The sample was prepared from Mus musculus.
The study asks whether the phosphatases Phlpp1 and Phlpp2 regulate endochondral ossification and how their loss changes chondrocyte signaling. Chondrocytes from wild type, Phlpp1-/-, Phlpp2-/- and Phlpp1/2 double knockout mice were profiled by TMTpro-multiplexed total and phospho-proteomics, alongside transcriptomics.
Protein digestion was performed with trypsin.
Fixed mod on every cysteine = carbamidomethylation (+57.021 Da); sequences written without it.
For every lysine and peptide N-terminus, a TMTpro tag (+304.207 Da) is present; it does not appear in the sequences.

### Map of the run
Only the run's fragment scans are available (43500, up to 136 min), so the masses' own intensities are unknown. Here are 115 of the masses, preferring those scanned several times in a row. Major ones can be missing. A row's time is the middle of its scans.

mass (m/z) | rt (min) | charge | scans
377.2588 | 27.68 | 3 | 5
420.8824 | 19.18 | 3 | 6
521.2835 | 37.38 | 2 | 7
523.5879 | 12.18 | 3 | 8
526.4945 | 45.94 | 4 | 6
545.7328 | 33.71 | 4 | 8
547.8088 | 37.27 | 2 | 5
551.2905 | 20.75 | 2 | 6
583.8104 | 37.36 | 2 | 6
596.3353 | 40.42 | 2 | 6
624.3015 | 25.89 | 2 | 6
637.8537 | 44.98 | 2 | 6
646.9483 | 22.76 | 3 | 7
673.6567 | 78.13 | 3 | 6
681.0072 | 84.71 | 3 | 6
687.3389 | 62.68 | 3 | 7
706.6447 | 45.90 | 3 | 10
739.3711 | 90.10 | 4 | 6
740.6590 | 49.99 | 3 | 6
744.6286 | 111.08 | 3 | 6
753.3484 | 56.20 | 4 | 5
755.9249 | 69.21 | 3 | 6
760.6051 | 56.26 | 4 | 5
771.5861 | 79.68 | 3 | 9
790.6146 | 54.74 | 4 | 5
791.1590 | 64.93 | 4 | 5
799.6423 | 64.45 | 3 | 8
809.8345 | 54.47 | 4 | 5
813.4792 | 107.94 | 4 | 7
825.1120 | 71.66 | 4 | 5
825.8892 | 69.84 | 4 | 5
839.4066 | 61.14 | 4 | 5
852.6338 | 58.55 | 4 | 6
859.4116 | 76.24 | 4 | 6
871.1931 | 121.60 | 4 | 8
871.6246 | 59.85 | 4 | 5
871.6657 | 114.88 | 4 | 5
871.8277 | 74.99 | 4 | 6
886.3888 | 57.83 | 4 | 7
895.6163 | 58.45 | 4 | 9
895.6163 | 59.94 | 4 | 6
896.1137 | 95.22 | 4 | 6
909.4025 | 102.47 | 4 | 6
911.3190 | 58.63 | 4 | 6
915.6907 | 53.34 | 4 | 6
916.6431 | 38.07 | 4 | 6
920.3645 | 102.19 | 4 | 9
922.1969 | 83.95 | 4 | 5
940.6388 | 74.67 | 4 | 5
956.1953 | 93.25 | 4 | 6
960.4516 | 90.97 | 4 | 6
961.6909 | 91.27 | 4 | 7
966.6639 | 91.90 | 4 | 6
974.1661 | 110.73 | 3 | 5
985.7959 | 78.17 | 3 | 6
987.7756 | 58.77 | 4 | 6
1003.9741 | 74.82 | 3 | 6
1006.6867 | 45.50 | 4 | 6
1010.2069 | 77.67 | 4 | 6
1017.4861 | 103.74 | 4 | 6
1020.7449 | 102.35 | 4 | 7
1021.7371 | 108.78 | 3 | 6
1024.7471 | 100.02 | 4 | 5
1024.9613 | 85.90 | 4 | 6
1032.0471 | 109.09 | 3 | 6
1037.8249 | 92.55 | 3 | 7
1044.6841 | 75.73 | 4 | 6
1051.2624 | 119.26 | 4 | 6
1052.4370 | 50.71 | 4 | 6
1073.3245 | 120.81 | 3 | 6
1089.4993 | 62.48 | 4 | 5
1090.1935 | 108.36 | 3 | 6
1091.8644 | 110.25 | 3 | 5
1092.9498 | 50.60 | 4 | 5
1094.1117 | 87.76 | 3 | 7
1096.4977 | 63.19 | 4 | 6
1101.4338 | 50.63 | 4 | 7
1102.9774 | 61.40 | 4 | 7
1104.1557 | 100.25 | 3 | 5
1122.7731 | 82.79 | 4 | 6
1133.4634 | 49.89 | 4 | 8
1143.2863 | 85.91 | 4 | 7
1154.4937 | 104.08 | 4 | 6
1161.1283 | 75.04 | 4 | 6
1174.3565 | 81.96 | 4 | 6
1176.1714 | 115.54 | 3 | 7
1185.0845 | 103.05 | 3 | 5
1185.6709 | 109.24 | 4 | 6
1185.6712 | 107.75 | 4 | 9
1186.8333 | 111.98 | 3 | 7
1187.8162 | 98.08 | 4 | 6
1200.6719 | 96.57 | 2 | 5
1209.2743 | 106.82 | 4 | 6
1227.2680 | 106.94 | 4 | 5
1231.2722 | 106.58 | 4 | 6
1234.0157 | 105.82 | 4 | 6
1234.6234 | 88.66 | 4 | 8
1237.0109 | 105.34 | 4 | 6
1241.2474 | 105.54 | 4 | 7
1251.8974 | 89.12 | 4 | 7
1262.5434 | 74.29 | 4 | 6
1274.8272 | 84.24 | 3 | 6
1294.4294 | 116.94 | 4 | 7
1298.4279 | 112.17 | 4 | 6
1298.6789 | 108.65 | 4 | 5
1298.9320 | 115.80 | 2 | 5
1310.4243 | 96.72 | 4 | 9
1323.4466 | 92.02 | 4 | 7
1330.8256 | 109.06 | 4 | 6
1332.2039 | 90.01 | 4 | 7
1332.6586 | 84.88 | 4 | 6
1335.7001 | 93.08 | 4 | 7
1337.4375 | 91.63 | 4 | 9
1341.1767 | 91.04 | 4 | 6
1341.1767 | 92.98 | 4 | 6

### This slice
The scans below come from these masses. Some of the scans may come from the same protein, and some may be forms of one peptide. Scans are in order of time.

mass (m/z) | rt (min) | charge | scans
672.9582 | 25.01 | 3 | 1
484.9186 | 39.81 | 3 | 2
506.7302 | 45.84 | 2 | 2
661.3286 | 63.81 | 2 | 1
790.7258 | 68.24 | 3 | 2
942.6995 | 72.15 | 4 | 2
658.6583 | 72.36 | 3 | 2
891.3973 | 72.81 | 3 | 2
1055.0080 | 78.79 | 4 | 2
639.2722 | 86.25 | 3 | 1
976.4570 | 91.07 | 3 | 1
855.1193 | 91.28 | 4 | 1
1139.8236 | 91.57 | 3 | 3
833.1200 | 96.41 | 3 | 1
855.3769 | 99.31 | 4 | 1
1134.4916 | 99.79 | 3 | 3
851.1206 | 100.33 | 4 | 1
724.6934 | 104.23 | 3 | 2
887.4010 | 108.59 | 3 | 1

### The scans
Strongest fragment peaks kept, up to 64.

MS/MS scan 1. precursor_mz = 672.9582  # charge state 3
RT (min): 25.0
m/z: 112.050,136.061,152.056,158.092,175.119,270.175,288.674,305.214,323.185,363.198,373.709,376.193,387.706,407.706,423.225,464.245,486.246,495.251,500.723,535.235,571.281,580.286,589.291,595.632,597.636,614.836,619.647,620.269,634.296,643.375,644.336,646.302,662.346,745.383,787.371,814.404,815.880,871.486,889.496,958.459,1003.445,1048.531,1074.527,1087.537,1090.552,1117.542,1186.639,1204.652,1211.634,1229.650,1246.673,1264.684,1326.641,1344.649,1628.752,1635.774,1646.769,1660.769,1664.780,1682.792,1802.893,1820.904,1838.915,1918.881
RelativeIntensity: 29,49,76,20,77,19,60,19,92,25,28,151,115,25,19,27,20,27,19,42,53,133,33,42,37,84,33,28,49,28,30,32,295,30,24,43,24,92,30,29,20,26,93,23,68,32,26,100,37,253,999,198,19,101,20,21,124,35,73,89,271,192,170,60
Peak labels:
158.092: y1-NH3
175.119: y1
288.674: b2(2+)
305.214: cleaved tag
323.185: b3-H3PO4(2+)
363.198: y3
387.706: b4-H3PO4(2+)
423.225: b5-H3PO4(2+)
464.245: y4
495.251: b7-H3PO4(2+)
500.723: b6(2+)
535.235: b7-H2O(2+)
644.336: y6-H2O
662.346: y6
745.383: y7-H3PO4
Top candidate: RDS[Phospho]EAGSST[Phospho]PTTSTR (confidence 65%); RDS[Phospho]EAGS[Phospho]STPTTSTR (confidence 15%); RDS[Phospho]EAGSS[Phospho]TPTTSTR (confidence 10%)
The site of the modification is ambiguous.
Source protein: SWI/SNF-related matrix-associated actin-dependent regulator of chromatin subfamily A member 4 (Smarca4, Q3TKT4)

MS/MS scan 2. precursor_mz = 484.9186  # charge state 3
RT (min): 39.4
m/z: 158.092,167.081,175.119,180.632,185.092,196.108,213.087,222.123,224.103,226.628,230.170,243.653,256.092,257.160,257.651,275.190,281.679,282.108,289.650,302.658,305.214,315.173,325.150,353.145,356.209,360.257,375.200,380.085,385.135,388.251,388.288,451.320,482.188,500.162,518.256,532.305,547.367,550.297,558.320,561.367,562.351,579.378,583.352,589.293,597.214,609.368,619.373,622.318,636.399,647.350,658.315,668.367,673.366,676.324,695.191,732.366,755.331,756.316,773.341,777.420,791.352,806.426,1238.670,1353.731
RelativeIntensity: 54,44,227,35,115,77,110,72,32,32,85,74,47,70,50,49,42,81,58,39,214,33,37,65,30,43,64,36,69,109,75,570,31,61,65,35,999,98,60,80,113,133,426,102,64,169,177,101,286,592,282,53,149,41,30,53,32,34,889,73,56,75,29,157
Peak labels:
281.679: y2-NH3(2+)
305.214: cleaved tag
451.320: y1
561.367: y2-H2O
562.351: y2-NH3
579.378: y2
619.373: y3-NH3
622.318: b3-H3PO4
636.399: y3
Top candidate: M[Oxidation]TS[Phospho]PGQK (confidence 65%); M[Oxidation]T[Phospho]SPGQK (confidence 35%)
The site of the modification is ambiguous.
Source protein: WD repeat-containing protein 43 (Wdr43, Q6ZQL4)

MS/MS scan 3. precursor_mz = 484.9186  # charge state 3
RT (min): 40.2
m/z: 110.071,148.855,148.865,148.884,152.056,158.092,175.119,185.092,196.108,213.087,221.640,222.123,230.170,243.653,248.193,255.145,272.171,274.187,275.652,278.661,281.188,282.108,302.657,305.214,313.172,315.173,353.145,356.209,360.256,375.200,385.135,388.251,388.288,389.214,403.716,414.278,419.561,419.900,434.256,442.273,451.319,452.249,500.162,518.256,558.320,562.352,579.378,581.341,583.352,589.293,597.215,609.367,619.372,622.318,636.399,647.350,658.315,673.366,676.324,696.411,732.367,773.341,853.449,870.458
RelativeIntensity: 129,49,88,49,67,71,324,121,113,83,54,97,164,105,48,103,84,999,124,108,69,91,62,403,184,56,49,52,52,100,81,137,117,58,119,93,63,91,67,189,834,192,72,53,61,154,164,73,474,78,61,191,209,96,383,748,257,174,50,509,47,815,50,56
Peak labels:
305.214: cleaved tag
451.319: y1
452.249: b1
562.352: y2-NH3
579.378: y2
619.372: y3-NH3
622.318: b3-H3PO4
636.399: y3
Top candidate: M[Oxidation]TS[Phospho]PGQK (confidence 75%); M[Oxidation]T[Phospho]SPGQK (confidence 20%)
The site of the modification is ambiguous.
Source protein: WD repeat-containing protein 43 (Wdr43, Q6ZQL4)

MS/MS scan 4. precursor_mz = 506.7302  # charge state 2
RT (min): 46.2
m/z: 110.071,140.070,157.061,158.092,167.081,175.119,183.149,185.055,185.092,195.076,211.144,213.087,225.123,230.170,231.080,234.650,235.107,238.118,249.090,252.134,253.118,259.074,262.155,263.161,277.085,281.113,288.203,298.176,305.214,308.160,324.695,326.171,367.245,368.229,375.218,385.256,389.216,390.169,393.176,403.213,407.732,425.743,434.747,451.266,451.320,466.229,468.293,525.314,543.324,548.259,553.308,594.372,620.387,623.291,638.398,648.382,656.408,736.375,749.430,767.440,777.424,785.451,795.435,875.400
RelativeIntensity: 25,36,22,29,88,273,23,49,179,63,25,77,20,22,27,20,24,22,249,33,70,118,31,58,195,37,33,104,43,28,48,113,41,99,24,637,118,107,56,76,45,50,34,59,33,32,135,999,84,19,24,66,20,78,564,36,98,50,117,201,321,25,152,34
Peak labels: -
Top candidate: unknown

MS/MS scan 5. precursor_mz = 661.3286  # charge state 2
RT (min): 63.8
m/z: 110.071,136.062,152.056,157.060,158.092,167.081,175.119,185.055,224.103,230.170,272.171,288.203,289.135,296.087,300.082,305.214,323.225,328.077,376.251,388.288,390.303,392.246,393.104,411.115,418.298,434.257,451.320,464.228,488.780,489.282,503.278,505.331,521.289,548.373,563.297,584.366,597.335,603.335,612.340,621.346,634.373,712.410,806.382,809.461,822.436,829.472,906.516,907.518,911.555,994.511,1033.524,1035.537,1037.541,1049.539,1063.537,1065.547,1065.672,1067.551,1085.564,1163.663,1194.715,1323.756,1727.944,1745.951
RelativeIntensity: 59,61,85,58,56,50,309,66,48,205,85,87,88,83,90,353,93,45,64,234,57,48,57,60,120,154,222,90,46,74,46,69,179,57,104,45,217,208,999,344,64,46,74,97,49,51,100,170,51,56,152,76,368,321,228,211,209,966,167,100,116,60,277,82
Peak labels:
158.092: y1-NH3
175.119: y1
224.103: y4-NH3(2+)
289.135: y2-NH3
305.214: cleaved tag
390.303: a1
418.298: b1
464.228: y4
505.331: b2
563.297: y5
612.340: p-H3PO4(2+)
806.382: y8-H3PO4
Top candidate: LSS[Phospho]SVSAMR (confidence 55%); LSSS[Phospho]VSAMR (confidence 40%)
The site of the modification is ambiguous.
Source protein: CLIP-associating protein 2 (Clasp2, Q8BRT1)

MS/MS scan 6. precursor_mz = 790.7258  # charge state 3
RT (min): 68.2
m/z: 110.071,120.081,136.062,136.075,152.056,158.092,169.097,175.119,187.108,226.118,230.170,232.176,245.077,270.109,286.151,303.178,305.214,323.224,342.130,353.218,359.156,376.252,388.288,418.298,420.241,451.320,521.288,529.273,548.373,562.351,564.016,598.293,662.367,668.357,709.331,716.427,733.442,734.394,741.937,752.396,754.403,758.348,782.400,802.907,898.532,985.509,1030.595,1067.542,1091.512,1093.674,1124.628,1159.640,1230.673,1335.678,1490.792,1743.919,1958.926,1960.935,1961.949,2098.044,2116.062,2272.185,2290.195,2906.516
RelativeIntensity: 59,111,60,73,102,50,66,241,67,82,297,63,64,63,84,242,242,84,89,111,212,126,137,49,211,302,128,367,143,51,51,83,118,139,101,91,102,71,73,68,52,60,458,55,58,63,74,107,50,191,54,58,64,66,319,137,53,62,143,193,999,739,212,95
Peak labels:
120.081: Imm-F
136.075: Imm-Y
158.092: y1-NH3
175.119: y1
286.151: y2-NH3
303.178: y2
305.214: cleaved tag
420.241: b1
521.288: b2
529.273: y4
598.293: y5-H3PO4
668.357: b3
754.403: a4
782.400: b4
985.509: b12-H3PO4(2+)
1030.595: y6-H3PO4
1159.640: y7-H3PO4
1230.673: y8-H3PO4
1490.792: y10-H3PO4
1743.919: b10-H3PO4
Top candidate: DTFNPYAEKS[Phospho]PEQR (confidence 99%)
Source protein: Vascular endothelial growth factor receptor 3 (Flt4, P35917)

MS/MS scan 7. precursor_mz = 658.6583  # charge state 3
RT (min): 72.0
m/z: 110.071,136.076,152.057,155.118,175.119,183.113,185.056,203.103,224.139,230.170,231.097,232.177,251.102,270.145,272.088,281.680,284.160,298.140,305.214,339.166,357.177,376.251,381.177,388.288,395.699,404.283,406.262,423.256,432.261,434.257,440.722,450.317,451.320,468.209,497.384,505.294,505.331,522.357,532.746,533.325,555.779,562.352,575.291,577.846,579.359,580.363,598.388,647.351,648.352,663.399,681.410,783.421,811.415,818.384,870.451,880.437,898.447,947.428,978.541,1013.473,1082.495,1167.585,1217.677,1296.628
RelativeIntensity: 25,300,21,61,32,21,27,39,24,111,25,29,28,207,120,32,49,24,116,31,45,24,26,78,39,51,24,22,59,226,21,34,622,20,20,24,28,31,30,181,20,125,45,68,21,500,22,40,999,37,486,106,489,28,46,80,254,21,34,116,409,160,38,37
Peak labels:
136.076: Imm-Y
203.103: int TE-CO
231.097: int TE
251.102: int YS
281.680: y2-H2O(2+)
305.214: cleaved tag
406.262: a1
432.261: y5-H3PO4(2+)
434.257: b1
451.320: y1
505.331: a2
533.325: b2
562.352: y2-H2O
580.363: y2
648.352: b3
663.399: y3-H2O
681.410: y3
783.421: a4
811.415: b4
870.451: a5
880.437: b5-H2O
898.447: b5
978.541: y6-H3PO4
1013.473: b6
1082.495: b7-H3PO4
1296.628: b9-H3PO4
Top candidate: EVDYSDS[Phospho]LTEK (confidence 99%)
Source protein: SWI/SNF-related matrix-associated actin-dependent regulator of chromatin subfamily A member 4 (Smarca4, Q3TKT4)

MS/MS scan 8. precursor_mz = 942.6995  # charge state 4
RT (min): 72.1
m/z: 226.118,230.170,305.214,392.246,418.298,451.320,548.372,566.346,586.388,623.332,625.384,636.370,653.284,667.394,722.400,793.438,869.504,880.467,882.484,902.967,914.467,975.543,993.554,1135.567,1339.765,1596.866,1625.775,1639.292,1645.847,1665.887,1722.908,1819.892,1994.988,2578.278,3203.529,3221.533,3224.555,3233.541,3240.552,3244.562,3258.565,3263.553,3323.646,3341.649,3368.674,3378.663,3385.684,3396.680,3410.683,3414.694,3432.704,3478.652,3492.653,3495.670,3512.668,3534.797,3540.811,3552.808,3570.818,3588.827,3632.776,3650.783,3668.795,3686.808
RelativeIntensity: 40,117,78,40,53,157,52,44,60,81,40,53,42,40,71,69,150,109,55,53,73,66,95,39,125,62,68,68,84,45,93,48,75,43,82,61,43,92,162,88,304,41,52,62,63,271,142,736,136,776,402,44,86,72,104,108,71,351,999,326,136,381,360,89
Peak labels:
305.214: cleaved tag
392.246: b1
451.320: y1
623.332: b4
625.384: y3
722.400: b5
793.438: b6
869.504: y5
880.467: b7
975.543: b8-H2O
993.554: b8
1339.765: y9
1596.866: y11
1645.847: b14-H3PO4
1665.887: y12-H3PO4
Top candidate: SSGSVASLPQSDRS[Phospho]SSSS[Phospho]QESLNRPFSSK (confidence 20%); SSGSVASLPQS[Phospho]DRSSSSS[Phospho]QESLNRPFSSK (confidence 15%); SSGSVASLPQSDRSSSS[Phospho]S[Phospho]QESLNRPFSSK (confidence 10%); SSGSVASLPQSDRSSS[Phospho]SS[Phospho]QESLNRPFSSK (confidence 10%)
The site of the modification is ambiguous.
Source protein: CLIP-associating protein 2 (Clasp2, Q8BRT1), if the peptide is right

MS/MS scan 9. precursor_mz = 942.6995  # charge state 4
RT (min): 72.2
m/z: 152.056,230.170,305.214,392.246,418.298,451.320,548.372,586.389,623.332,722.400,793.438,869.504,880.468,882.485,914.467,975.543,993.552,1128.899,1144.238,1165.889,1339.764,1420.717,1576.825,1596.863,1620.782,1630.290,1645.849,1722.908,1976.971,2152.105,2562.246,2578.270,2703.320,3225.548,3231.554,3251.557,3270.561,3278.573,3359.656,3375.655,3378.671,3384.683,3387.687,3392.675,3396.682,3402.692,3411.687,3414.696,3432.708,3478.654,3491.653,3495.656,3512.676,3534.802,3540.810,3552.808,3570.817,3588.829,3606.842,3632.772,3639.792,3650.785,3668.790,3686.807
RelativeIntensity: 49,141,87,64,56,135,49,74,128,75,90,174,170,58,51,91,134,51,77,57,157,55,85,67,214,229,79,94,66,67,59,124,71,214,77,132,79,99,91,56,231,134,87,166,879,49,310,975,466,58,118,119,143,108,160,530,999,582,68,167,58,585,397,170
Peak labels:
305.214: cleaved tag
392.246: b1
451.320: y1
623.332: b4
722.400: b5
793.438: b6
869.504: y5
880.468: b7
975.543: b8-H2O
993.552: b8
1339.764: y9
1420.717: b12
1576.825: b13
1596.863: y11
1645.849: b14-H3PO4
3278.573: y28-H3PO4
Top candidate: SSGSVASLPQSDRS[Phospho]SSSS[Phospho]QESLNRPFSSK (confidence 15%); SSGSVASLPQSDRS[Phospho]SS[Phospho]SSQESLNRPFSSK (confidence 15%); SSGSVASLPQSDRS[Phospho]S[Phospho]SSSQESLNRPFSSK (confidence 10%); SSGSVASLPQSDRS[Phospho]SSS[Phospho]SQESLNRPFSSK (confidence 10%)
The site of the modification is ambiguous.
Source protein: CLIP-associating protein 2 (Clasp2, Q8BRT1), if the peptide is right

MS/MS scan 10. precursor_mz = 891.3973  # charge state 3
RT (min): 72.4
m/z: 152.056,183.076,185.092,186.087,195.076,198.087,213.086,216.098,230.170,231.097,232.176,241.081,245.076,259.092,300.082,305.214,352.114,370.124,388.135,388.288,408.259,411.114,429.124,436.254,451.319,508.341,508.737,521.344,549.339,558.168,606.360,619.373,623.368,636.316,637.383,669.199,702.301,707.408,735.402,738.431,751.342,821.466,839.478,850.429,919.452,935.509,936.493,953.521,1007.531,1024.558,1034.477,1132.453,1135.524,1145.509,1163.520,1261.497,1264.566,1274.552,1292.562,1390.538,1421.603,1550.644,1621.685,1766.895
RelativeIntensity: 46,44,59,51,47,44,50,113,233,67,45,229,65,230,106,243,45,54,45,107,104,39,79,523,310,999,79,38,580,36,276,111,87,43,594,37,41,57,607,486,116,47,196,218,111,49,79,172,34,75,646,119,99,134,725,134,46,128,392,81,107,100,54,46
Peak labels:
186.087: int AN
198.087: int NT-H2O
213.086: int TE-H2O
216.098: int NT
231.097: int TE
241.081: int EE-H2O
245.076: int ED
259.092: int EE
305.214: cleaved tag
370.124: int EEE-H2O
388.135: int EEE
408.259: a1
436.254: b1
451.319: y1
508.341: y2
521.344: a2
549.339: b2
606.360: b3
619.373: y3-H2O
637.383: y3
707.408: a4
735.402: b4
738.431: y4
821.466: y5-H2O
839.478: y5
850.429: b5
919.452: b6-H3PO4
935.509: y6-H2O
936.493: y6-NH3
953.521: y6
1007.531: y7-NH3
1024.558: y7
1034.477: b7-H3PO4
1132.453: b7
1163.520: b8-H3PO4
1261.497: b8
1292.562: b9-H3PO4
1390.538: b9
1421.603: b10-H3PO4
1550.644: b11-H3PO4
1621.685: b12-H3PO4
Top candidate: MLGEDS[Phospho]DEEEEANTTEGK (confidence 99%)
Source protein: Solute carrier family 4 (anion exchanger), member 1, adaptor protein (Slc4a1ap, E9PX68)

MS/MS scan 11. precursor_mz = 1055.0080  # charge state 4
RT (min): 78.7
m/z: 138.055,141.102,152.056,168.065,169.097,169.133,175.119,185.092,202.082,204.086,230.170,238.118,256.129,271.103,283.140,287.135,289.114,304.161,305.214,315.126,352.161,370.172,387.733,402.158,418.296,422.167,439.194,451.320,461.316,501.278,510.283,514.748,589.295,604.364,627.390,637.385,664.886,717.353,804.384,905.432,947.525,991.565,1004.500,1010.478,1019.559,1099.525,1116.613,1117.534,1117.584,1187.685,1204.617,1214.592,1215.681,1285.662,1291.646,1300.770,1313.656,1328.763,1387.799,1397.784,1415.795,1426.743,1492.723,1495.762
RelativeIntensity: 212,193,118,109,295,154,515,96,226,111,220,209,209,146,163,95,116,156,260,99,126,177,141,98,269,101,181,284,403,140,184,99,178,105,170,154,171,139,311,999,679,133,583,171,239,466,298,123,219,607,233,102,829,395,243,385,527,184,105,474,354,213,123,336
Peak labels:
141.102: int AP-CO
169.097: int AP
175.119: y1
185.092: int SP
202.082: int SN
238.118: int SAP-H2O
256.129: int SAP
271.103: int SNS-H2O
283.140: int PAN
287.135: y2-NH3
289.114: int SNS
304.161: y2
305.214: cleaved tag
370.172: int PASN
387.733: b4-H3PO4(2+)
461.316: b1
510.283: b7-H3PO4(2+)
514.748: b6-H2O(2+)
589.295: y5
627.390: b3-H3PO4
664.886: b10-H3PO4(2+)
717.353: y6
804.384: y7
905.432: y8
1004.500: y9
1019.559: b7-H3PO4
1099.525: b7-H2O
1116.613: b8-H3PO4
1117.534: b7
1117.584: y10
1204.617: y11
1214.592: b8
1215.681: b9-H3PO4
1285.662: a9
1291.646: y12
1313.656: b9
1328.763: b10-H3PO4
1415.795: b11-H3PO4
1426.743: b10
1492.723: y14
1495.762: b11-H2O
Top candidate: RPS[Phospho]FSSAPVISPASNSAPANSNSNSNSSLVTSQDAVER (confidence 80%); RPSFS[Phospho]SAPVISPASNSAPANSNSNSNSSLVTSQDAVER (confidence 15%)
The site of the modification is ambiguous.
Source protein: Protein strawberry notch homolog 1 (Sbno1, Q689Z5)

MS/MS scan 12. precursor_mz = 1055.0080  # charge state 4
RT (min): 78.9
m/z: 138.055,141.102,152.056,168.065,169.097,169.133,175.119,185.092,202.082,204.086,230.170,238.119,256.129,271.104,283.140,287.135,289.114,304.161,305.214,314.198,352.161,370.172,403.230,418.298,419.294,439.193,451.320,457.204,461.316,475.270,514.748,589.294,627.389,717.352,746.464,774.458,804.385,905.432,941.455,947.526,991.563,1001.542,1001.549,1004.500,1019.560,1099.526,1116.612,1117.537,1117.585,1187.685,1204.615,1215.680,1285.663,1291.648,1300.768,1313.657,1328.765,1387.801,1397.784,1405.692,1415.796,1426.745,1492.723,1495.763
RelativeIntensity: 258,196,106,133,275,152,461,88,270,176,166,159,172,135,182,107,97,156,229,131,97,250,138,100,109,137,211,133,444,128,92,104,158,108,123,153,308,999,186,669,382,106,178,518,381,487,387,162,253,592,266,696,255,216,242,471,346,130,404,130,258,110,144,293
Peak labels:
141.102: int AP-CO
169.097: int AP
175.119: y1
185.092: int SP
202.082: int SN
238.119: int SAP-H2O
256.129: int SAP
271.104: int SNS-H2O
283.140: int PAN
287.135: y2-NH3
289.114: int SNS
304.161: y2
305.214: cleaved tag
314.198: b3-H3PO4(2+)
370.172: int PASN
403.230: y3
457.204: int PASNS
461.316: b1
514.748: b6-H2O(2+)
589.294: y5
627.389: b3-H3PO4
717.352: y6
774.458: b4-H3PO4
804.385: y7
905.432: y8
941.455: b5-H2O
1004.500: y9
1019.560: b7-H3PO4
1099.526: b7-H2O
1116.612: b8-H3PO4
1117.537: b7
1117.585: y10
1204.615: y11
1215.680: b9-H3PO4
1285.663: a9
1291.648: y12
1313.657: b9
1328.765: b10-H3PO4
1405.692: y13
1415.796: b11-H3PO4
1426.745: b10
1492.723: y14
1495.763: b11-H2O
Top candidate: RPS[Phospho]FSSAPVISPASNSAPANSNSNSNSSLVTSQDAVER (confidence 95%)
Source protein: Protein strawberry notch homolog 1 (Sbno1, Q689Z5)

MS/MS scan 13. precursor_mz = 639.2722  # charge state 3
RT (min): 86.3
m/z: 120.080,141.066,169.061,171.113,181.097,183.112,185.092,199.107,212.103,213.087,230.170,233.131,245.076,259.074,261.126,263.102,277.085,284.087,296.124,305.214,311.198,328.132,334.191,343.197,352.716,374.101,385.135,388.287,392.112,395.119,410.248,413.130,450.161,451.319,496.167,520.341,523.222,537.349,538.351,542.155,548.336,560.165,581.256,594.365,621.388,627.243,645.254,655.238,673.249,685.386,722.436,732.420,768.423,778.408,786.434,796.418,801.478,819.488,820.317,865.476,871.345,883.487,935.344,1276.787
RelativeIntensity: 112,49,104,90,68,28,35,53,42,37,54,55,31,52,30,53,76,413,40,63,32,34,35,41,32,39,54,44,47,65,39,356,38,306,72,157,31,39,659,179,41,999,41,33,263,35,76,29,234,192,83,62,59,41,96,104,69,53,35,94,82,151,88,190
Peak labels: -
Top candidate: not identified

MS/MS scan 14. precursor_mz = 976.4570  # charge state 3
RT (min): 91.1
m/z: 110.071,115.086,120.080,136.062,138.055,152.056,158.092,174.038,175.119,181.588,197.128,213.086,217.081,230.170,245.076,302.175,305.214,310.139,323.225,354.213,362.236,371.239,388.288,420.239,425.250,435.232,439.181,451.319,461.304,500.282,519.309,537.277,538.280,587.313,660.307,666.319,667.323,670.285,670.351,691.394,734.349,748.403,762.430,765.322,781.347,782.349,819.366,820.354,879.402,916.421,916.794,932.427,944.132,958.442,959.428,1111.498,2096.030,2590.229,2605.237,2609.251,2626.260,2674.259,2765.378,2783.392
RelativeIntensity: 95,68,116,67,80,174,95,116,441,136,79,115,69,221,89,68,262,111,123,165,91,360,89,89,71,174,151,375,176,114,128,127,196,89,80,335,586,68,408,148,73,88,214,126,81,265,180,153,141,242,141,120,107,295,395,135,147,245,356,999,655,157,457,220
Peak labels:
120.080: Imm-F
158.092: y1-NH3
175.119: y1
305.214: cleaved tag
354.213: y3-NH3
362.236: b1
371.239: y3
461.304: b2
500.282: y4
587.313: y5
670.351: y6-CH4SO
691.394: b4
734.349: y6
762.430: b5
2096.030: b16-H3PO4
Top candidate: GVTEAIQNFSFRS[Phospho]QEDM[Oxidation]SEPVR (confidence 65%); GVTEAIQNFS[Phospho]FRSQEDM[Oxidation]SEPVR (confidence 25%)
The site of the modification is ambiguous.
Source protein: CLIP-associating protein 2 (Clasp2, Q8BRT1)

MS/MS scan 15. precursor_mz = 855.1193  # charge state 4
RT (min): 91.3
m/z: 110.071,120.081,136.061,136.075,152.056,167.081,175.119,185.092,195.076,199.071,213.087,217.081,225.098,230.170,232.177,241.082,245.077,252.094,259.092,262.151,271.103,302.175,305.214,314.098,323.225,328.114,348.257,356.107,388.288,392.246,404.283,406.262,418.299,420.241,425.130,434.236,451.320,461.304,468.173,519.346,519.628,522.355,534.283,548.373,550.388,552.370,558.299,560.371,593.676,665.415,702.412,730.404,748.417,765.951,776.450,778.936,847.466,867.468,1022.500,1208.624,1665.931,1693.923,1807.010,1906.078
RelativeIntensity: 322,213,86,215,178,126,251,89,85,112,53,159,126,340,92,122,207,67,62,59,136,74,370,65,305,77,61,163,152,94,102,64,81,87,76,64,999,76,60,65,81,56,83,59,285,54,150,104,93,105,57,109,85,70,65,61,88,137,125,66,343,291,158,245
Peak labels:
120.081: Imm-F
136.075: Imm-Y
175.119: y1
262.151: y2
305.214: cleaved tag
406.262: b1
519.346: b2
558.299: y6
1022.500: y11-H3PO4
Top candidate: TISIDENM[Oxidation]EPS[Phospho]PTGDFYPS[Phospho]PNSPAAGSR (confidence 15%); TIS[Phospho]IDENM[Oxidation]EPSPTGDFYPS[Phospho]PNSPAAGSR (confidence 10%); TISIDENM[Oxidation]EPSPTGDFY[Phospho]PS[Phospho]PNSPAAGSR (confidence 5%); TISIDENM[Oxidation]EPS[Phospho]PTGDFYPSPNS[Phospho]PAAGSR (confidence 5%)
The site of the modification is ambiguous.
Source protein: Nuclear factor 1 B-type (Nfib, P97863), if the peptide is right

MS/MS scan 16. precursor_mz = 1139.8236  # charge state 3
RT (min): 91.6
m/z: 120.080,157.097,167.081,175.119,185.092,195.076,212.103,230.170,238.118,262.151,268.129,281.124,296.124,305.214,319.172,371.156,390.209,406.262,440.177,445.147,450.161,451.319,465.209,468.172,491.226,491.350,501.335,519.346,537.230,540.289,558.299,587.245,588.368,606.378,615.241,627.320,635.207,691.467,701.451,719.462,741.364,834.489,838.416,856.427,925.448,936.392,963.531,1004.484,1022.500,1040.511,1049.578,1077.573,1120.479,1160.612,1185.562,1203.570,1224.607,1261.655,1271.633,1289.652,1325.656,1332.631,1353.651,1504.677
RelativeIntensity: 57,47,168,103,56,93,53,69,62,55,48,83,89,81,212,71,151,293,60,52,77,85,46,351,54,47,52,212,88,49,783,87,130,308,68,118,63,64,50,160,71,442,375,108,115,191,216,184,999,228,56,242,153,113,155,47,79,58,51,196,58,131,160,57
Peak labels:
120.080: Imm-F
157.097: int PS-CO
167.081: int PS-H2O
175.119: y1
185.092: int PS
212.103: int PN
262.151: y2
305.214: cleaved tag
319.172: y3
371.156: int PTGD
390.209: y4
406.262: b1
491.350: a2
501.335: b2-H2O
519.346: b2
540.289: y6-H2O
558.299: y6
588.368: b3-H2O
606.378: b3
627.320: y7-H3PO4
635.207: int PS[Phospho]PTGD
691.467: a4
701.451: b4-H2O
719.462: b4
741.364: y8-H3PO4
834.489: b5
838.416: y9-H3PO4
925.448: y10-H3PO4
936.392: y9
963.531: b6
1022.500: y11-H3PO4
1049.578: a7
1077.573: b7
1120.479: y11
1160.612: b8-CH4SO
1185.562: y12-H3PO4
1224.607: b8
1289.652: b9-CH4SO
1325.656: a9
1332.631: y13-H3PO4
1353.651: b9
1504.677: y15-H3PO4
Top candidate: TISIDENM[Oxidation]EPS[Phospho]PTGDFYPSPNS[Phospho]PAAGSR (confidence 85%); TISIDENM[Oxidation]EPSPT[Phospho]GDFYPSPNS[Phospho]PAAGSR (confidence 15%)
The site of the modification is ambiguous.
Source protein: Nuclear factor 1 B-type (Nfib, P97863)

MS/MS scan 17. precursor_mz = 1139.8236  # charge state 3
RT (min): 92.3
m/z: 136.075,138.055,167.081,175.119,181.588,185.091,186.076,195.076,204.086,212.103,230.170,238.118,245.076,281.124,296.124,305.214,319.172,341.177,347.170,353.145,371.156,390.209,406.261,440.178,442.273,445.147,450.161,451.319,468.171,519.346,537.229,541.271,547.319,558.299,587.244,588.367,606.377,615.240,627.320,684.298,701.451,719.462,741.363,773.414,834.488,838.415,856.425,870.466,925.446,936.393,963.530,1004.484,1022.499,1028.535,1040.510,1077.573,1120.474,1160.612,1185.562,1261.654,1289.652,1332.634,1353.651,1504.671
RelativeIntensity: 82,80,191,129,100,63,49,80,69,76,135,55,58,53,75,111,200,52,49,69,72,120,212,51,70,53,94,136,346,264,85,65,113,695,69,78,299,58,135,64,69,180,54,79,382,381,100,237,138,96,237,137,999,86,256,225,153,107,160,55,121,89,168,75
Same precursor as scan 16. Shared peaks include scan 16's b7, b9, y1, y3, y4, y6, y9 and y11.
Peak labels:
136.075: Imm-Y
167.081: int PS-H2O
175.119: y1
185.091: int PS
212.103: int PN
245.076: int DE
305.214: cleaved tag
319.172: y3
371.156: int PTGD
390.209: y4
406.261: b1
519.346: b2
541.271: y6-NH3
558.299: y6
588.367: b3-H2O
606.377: b3
627.320: y7-H3PO4
701.451: b4-H2O
719.462: b4
741.363: y8-H3PO4
834.488: b5
838.415: y9-H3PO4
925.446: y10-H3PO4
936.393: y9
963.530: b6
1022.499: y11-H3PO4
1077.573: b7
1120.474: y11
1160.612: b8-CH4SO
1185.562: y12-H3PO4
1289.652: b9-CH4SO
1332.634: y13-H3PO4
1353.651: b9
1504.671: y15-H3PO4
Top candidate: TISIDENM[Oxidation]EPS[Phospho]PTGDFYPSPNS[Phospho]PAAGSR (confidence 85%); TISIDENM[Oxidation]EPSPT[Phospho]GDFYPSPNS[Phospho]PAAGSR (confidence 15%)
The site of the modification is ambiguous.
Source protein: Nuclear factor 1 B-type (Nfib, P97863)

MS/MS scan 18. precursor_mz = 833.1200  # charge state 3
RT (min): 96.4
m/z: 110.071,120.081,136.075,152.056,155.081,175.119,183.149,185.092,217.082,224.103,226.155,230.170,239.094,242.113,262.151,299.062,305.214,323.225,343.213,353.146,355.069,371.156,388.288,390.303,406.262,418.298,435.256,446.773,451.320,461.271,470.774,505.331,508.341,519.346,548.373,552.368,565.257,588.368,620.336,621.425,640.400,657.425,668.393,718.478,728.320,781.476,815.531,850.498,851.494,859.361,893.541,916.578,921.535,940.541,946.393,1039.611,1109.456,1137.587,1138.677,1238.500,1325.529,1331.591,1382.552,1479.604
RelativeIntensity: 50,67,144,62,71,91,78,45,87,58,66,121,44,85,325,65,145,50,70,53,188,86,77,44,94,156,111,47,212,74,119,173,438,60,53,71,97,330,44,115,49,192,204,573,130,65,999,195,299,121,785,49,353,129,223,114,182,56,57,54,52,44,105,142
Peak labels:
305.214: cleaved tag
406.262: b1
451.320: y1
508.341: y2
519.346: b2
588.368: b3-H3PO4
621.425: y3
718.478: y4
815.531: y5
916.578: y6
940.541: b7-H3PO4
1039.611: b8-H3PO4
1137.587: b8
1138.677: b9-H3PO4
Top candidate: TIS[Phospho]PPSAVVETDTPPIGK (confidence 98%)
Source protein: Protein cordon-bleu (Cobl, Q5NBX1)

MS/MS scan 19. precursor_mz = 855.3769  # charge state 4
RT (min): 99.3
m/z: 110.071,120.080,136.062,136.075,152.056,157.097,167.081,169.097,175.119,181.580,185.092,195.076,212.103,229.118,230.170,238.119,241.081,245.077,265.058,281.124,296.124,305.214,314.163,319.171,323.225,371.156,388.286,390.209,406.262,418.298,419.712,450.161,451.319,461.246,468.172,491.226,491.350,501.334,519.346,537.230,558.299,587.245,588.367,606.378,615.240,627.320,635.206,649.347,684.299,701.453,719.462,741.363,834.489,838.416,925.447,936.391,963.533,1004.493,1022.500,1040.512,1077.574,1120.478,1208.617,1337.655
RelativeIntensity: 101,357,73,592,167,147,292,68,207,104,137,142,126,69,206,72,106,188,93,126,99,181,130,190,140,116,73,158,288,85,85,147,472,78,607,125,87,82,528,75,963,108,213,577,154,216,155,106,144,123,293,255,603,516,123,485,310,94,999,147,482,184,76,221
Peak labels:
120.080: Imm-F
136.075: Imm-Y
157.097: int PS-CO
167.081: int PS-H2O
169.097: int PA
175.119: y1
185.092: int PS
212.103: int PN
229.118: int ID
245.077: int DE
265.058: int PS[Phospho]
305.214: cleaved tag
314.163: y7-H3PO4(2+)
319.171: y3
390.209: y4
406.262: b1
419.712: y9-H3PO4(2+)
461.246: y5
491.350: a2
501.334: b2-H2O
519.346: b2
558.299: y6
588.367: b3-H2O
606.378: b3
627.320: y7-H3PO4
701.453: b4-H2O
719.462: b4
741.363: y8-H3PO4
834.489: b5
838.416: y9-H3PO4
925.447: y10-H3PO4
936.391: y9
963.533: b6
1022.500: y11-H3PO4
1077.574: b7
1120.478: y11
1208.617: b8
1337.655: b9
Top candidate: TISIDENMEPS[Phospho]P[Oxidation]TGDFYPSPNS[Phospho]PAAGSR at M+1 (confidence 45%); TISIDENMEP[Oxidation]S[Phospho]PTGDFYPSPNS[Phospho]PAAGSR at M+1 (confidence 40%)
The site of the modification is ambiguous.
Source protein: Nuclear factor 1 B-type (Nfib, P97863)

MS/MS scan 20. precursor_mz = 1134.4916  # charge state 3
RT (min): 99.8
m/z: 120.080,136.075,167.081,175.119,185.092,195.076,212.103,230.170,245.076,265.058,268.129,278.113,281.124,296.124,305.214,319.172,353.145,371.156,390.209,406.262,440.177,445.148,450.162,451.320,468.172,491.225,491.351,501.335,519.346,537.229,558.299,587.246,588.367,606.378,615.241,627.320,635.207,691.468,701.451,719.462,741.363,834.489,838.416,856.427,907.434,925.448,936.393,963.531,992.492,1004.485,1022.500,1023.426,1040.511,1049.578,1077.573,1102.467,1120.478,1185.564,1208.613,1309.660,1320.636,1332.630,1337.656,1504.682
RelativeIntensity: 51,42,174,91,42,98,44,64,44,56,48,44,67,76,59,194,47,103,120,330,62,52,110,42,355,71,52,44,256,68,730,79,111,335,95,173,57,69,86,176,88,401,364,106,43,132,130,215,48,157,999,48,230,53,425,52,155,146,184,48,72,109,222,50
Relative to scan 16, the neutral mass is about 16.00 Da lighter. The peaks in common include that scan's b6, b7, y1, y3, y4, y6, y9 and y11. Shifted by that mass: scan 16's b8 to 1208.613, b9 to 1337.656.
Peak labels:
120.080: Imm-F
136.075: Imm-Y
167.081: int PS-H2O
175.119: y1
185.092: int PS
212.103: int PN
245.076: int DE
265.058: int PS[Phospho]
305.214: cleaved tag
319.172: y3
371.156: int PTGD
390.209: y4
406.262: b1
491.351: a2
501.335: b2-H2O
519.346: b2
558.299: y6
588.367: b3-H2O
606.378: b3
627.320: y7-H3PO4
635.207: int PS[Phospho]PTGD
691.468: a4
701.451: b4-H2O
719.462: b4
741.363: y8-H3PO4
834.489: b5
838.416: y9-H3PO4
925.448: y10-H3PO4
936.393: y9
963.531: b6
1022.500: y11-H3PO4
1023.426: y10
1049.578: a7
1077.573: b7
1102.467: y11-H2O
1120.478: y11
1185.564: y12-H3PO4
1208.613: b8
1309.660: a9
1320.636: b9-NH3
1332.630: y13-H3PO4
1337.656: b9
1504.682: y15-H3PO4
Top candidate: TISIDENMEPS[Phospho]PTGDFYPSPNS[Phospho]PAAGSR (confidence 85%); TISIDENMEPSPT[Phospho]GDFYPSPNS[Phospho]PAAGSR (confidence 10%)
The site of the modification is ambiguous.
Source protein: Nuclear factor 1 B-type (Nfib, P97863)

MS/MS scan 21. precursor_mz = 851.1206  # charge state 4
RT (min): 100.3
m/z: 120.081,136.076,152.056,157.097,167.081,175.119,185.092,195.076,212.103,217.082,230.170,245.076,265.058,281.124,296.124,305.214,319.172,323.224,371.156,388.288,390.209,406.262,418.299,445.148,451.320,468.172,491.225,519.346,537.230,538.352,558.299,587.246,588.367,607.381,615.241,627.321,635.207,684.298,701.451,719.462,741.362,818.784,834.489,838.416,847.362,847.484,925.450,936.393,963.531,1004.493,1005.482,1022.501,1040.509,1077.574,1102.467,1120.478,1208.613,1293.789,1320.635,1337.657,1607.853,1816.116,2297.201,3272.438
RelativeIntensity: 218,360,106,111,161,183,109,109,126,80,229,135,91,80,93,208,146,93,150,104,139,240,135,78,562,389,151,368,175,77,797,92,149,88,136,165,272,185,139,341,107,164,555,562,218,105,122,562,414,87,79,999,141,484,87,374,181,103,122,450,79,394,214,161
The same neutral mass as scan 20, at another charge. Recurring here: that scan's b8, b9, y1, y3, y4, y6, y9 and y11.
Peak labels:
120.081: Imm-F
136.076: Imm-Y
157.097: int PS-CO
167.081: int PS-H2O
175.119: y1
185.092: int PS
212.103: int PN
217.082: int DE-CO
245.076: int DE
265.058: int PS[Phospho]
305.214: cleaved tag
319.172: y3
371.156: int PTGD
390.209: y4
406.262: b1
519.346: b2
558.299: y6
588.367: b3-H2O
627.321: y7-H3PO4
635.207: int PS[Phospho]PTGD
701.451: b4-H2O
719.462: b4
741.362: y8-H3PO4
834.489: b5
838.416: y9-H3PO4
925.450: y10-H3PO4
936.393: y9
963.531: b6
1022.501: y11-H3PO4
1077.574: b7
1102.467: y11-H2O
1120.478: y11
1208.613: b8
1320.635: b9-NH3
1337.657: b9
Top candidate: TISIDENMEPS[Phospho]PTGDFYPSPNS[Phospho]PAAGSR (confidence 80%); TISIDENMEPSPT[Phospho]GDFYPSPNS[Phospho]PAAGSR (confidence 10%); TISIDENMEPSPTGDFY[Phospho]PSPNS[Phospho]PAAGSR (confidence 5%)
The site of the modification is ambiguous.
Source protein: Nuclear factor 1 B-type (Nfib, P97863)

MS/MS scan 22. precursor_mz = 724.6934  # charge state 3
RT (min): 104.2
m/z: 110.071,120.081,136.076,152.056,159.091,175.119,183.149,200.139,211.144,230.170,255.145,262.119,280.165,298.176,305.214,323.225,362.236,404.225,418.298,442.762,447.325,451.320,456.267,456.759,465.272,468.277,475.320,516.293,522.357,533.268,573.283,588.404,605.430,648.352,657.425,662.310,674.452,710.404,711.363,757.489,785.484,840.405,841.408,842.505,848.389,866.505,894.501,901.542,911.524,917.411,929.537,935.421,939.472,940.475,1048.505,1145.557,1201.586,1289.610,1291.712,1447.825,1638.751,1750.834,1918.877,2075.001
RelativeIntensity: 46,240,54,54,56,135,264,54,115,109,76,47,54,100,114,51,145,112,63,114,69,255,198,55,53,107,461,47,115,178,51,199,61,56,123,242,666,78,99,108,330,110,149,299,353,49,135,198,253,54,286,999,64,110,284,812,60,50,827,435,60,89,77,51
Peak labels:
159.091: Imm-W
175.119: y1
183.149: int PL-CO
211.144: int PL
280.165: int SPL-H2O
298.176: int SPL
305.214: cleaved tag
362.236: b1
404.225: y3
447.325: a2
475.320: b2
533.268: y4
573.283: y9(2+)
588.404: b3
657.425: b4-H3PO4
662.310: y5
785.484: b5-H3PO4
842.505: b6-H3PO4
848.389: y6
917.411: y7-H2O
929.537: b7-H3PO4
935.421: y7
940.475: b6
1048.505: y8
1145.557: y9
1289.610: y11
1750.834: b13-H2O
Top candidate: GLLS[Phospho]QGSPLSWEETQR (confidence 99%)
Source protein: Glutamate--cysteine ligase catalytic subunit (Gclc, P97494)

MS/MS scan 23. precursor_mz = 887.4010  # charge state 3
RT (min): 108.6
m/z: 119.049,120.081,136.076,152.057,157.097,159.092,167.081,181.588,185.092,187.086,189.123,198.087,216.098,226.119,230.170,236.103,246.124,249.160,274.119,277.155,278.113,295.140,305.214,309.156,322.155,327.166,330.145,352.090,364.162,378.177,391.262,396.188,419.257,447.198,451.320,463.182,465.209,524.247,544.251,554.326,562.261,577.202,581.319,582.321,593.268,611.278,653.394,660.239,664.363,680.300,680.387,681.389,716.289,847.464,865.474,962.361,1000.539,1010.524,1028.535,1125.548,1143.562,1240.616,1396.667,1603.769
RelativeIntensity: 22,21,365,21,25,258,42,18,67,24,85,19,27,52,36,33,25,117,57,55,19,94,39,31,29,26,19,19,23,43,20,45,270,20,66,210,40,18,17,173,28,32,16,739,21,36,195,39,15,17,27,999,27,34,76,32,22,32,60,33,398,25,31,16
Peak labels:
136.076: Imm-Y
157.097: int PS-CO
159.092: Imm-W
167.081: int PS-H2O
185.092: int PS
189.123: y2
198.087: int SQ-H2O
216.098: int SQ
226.119: int PQ
246.124: int SW-CO
249.160: int YL-CO
274.119: int SW
277.155: int YL
305.214: cleaved tag
309.156: int PQT-H2O
327.166: int PQT
352.090: int PSS[Phospho]
391.262: a1
419.257: b1
463.182: int PSYD
554.326: a2
577.202: int PSS[Phospho]PQ
582.321: b2
653.394: a3
664.363: b3-NH3
681.389: b3
847.464: b5-H2O
865.474: b5
1000.539: a6
1010.524: b6-H2O
1028.535: b6
1125.548: b7-H2O
1143.562: b7
1240.616: b8
1396.667: b10-H3PO4
Top candidate: NYVPSYDPSS[Phospho]PQTSQSWYLG (confidence 50%); NYVPSYDPSSPQTSQS[Phospho]WYLG (confidence 10%); NYVPSYDPS[Phospho]SPQTSQSWYLG (confidence 10%); NYVPSYDPSSPQTS[Phospho]QSWYLG (confidence 10%)
The site of the modification is ambiguous.
Source protein: a variant or close relative of Nuclear factor 1 B-type (Nfib, P97863)

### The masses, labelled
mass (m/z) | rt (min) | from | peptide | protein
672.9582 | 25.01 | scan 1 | RDS[Phospho]EAGSST[Phospho]PTTSTR (site uncertain) | Smarca4
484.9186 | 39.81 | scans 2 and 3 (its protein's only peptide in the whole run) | M[Oxidation]TS[Phospho]PGQK (site uncertain) | Wdr43 (rests on one peptide)
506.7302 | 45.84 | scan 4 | unknown | -
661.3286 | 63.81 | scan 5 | LSS[Phospho]SVSAMR (site uncertain) | Clasp2
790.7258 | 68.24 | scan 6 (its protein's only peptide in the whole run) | DTFNPYAEKS[Phospho]PEQR | Flt4 (rests on one peptide)
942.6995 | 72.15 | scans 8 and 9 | SSGSVASLPQSDRS[Phospho]SSSS[Phospho]QESLNRPFSSK (only a guess) | Clasp2, if the peptide is right
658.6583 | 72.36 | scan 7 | EVDYSDS[Phospho]LTEK | Smarca4
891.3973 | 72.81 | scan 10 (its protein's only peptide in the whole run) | MLGEDS[Phospho]DEEEEANTTEGK | Slc4a1ap (rests on one peptide)
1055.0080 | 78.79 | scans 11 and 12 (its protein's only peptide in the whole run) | RPS[Phospho]FSSAPVISPASNSAPANSNSNSNSSLVTSQDAVER | Sbno1 (rests on one peptide)
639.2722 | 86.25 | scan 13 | unknown | -
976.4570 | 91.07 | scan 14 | GVTEAIQNFSFRS[Phospho]QEDM[Oxidation]SEPVR (site uncertain) | Clasp2
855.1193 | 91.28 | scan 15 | TISIDENM[Oxidation]EPS[Phospho]PTGDFYPS[Phospho]PNSPAAGSR (only a guess) | Nfib, if the peptide is right
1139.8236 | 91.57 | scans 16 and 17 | TISIDENM[Oxidation]EPS[Phospho]PTGDFYPSPNS[Phospho]PAAGSR (site uncertain) | Nfib
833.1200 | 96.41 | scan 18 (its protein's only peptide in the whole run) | TIS[Phospho]PPSAVVETDTPPIGK | Cobl (rests on one peptide)
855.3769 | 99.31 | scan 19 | TISIDENMEPS[Phospho]P[Oxidation]TGDFYPSPNS[Phospho]PAAGSR at M+1 (site uncertain) | Nfib
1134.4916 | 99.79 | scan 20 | TISIDENMEPS[Phospho]PTGDFYPSPNS[Phospho]PAAGSR (site uncertain) | Nfib
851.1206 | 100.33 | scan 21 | TISIDENMEPS[Phospho]PTGDFYPSPNS[Phospho]PAAGSR (site uncertain) | Nfib
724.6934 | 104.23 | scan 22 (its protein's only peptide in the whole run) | GLLS[Phospho]QGSPLSWEETQR | Gclc (rests on one peptide)
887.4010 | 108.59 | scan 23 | NYVPSYDPSS[Phospho]PQTSQSWYLG (site uncertain) | a variant or close relative of Nfib

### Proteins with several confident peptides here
- Scans 1 and 7: 2 peptides of SWI/SNF-related matrix-associated actin-dependent regulator of chromatin subfamily A member 4 (Smarca4, Q3TKT4). These scans cover residues 1343-1353 and 1382-1396 of its 1613 residues.
- Scans 5 and 14: 2 peptides of CLIP-associating protein 2 (Clasp2, Q8BRT1). These scans cover residues 567-575 and 935-956 of its 1286 residues. Scans 8 and 9 may belong here too.
- Scans 16, 17, 19, 20, 21 and 23: 2 peptides of Nuclear factor 1 B-type (Nfib, P97863) or of its close relatives. Scan 15 may belong here too.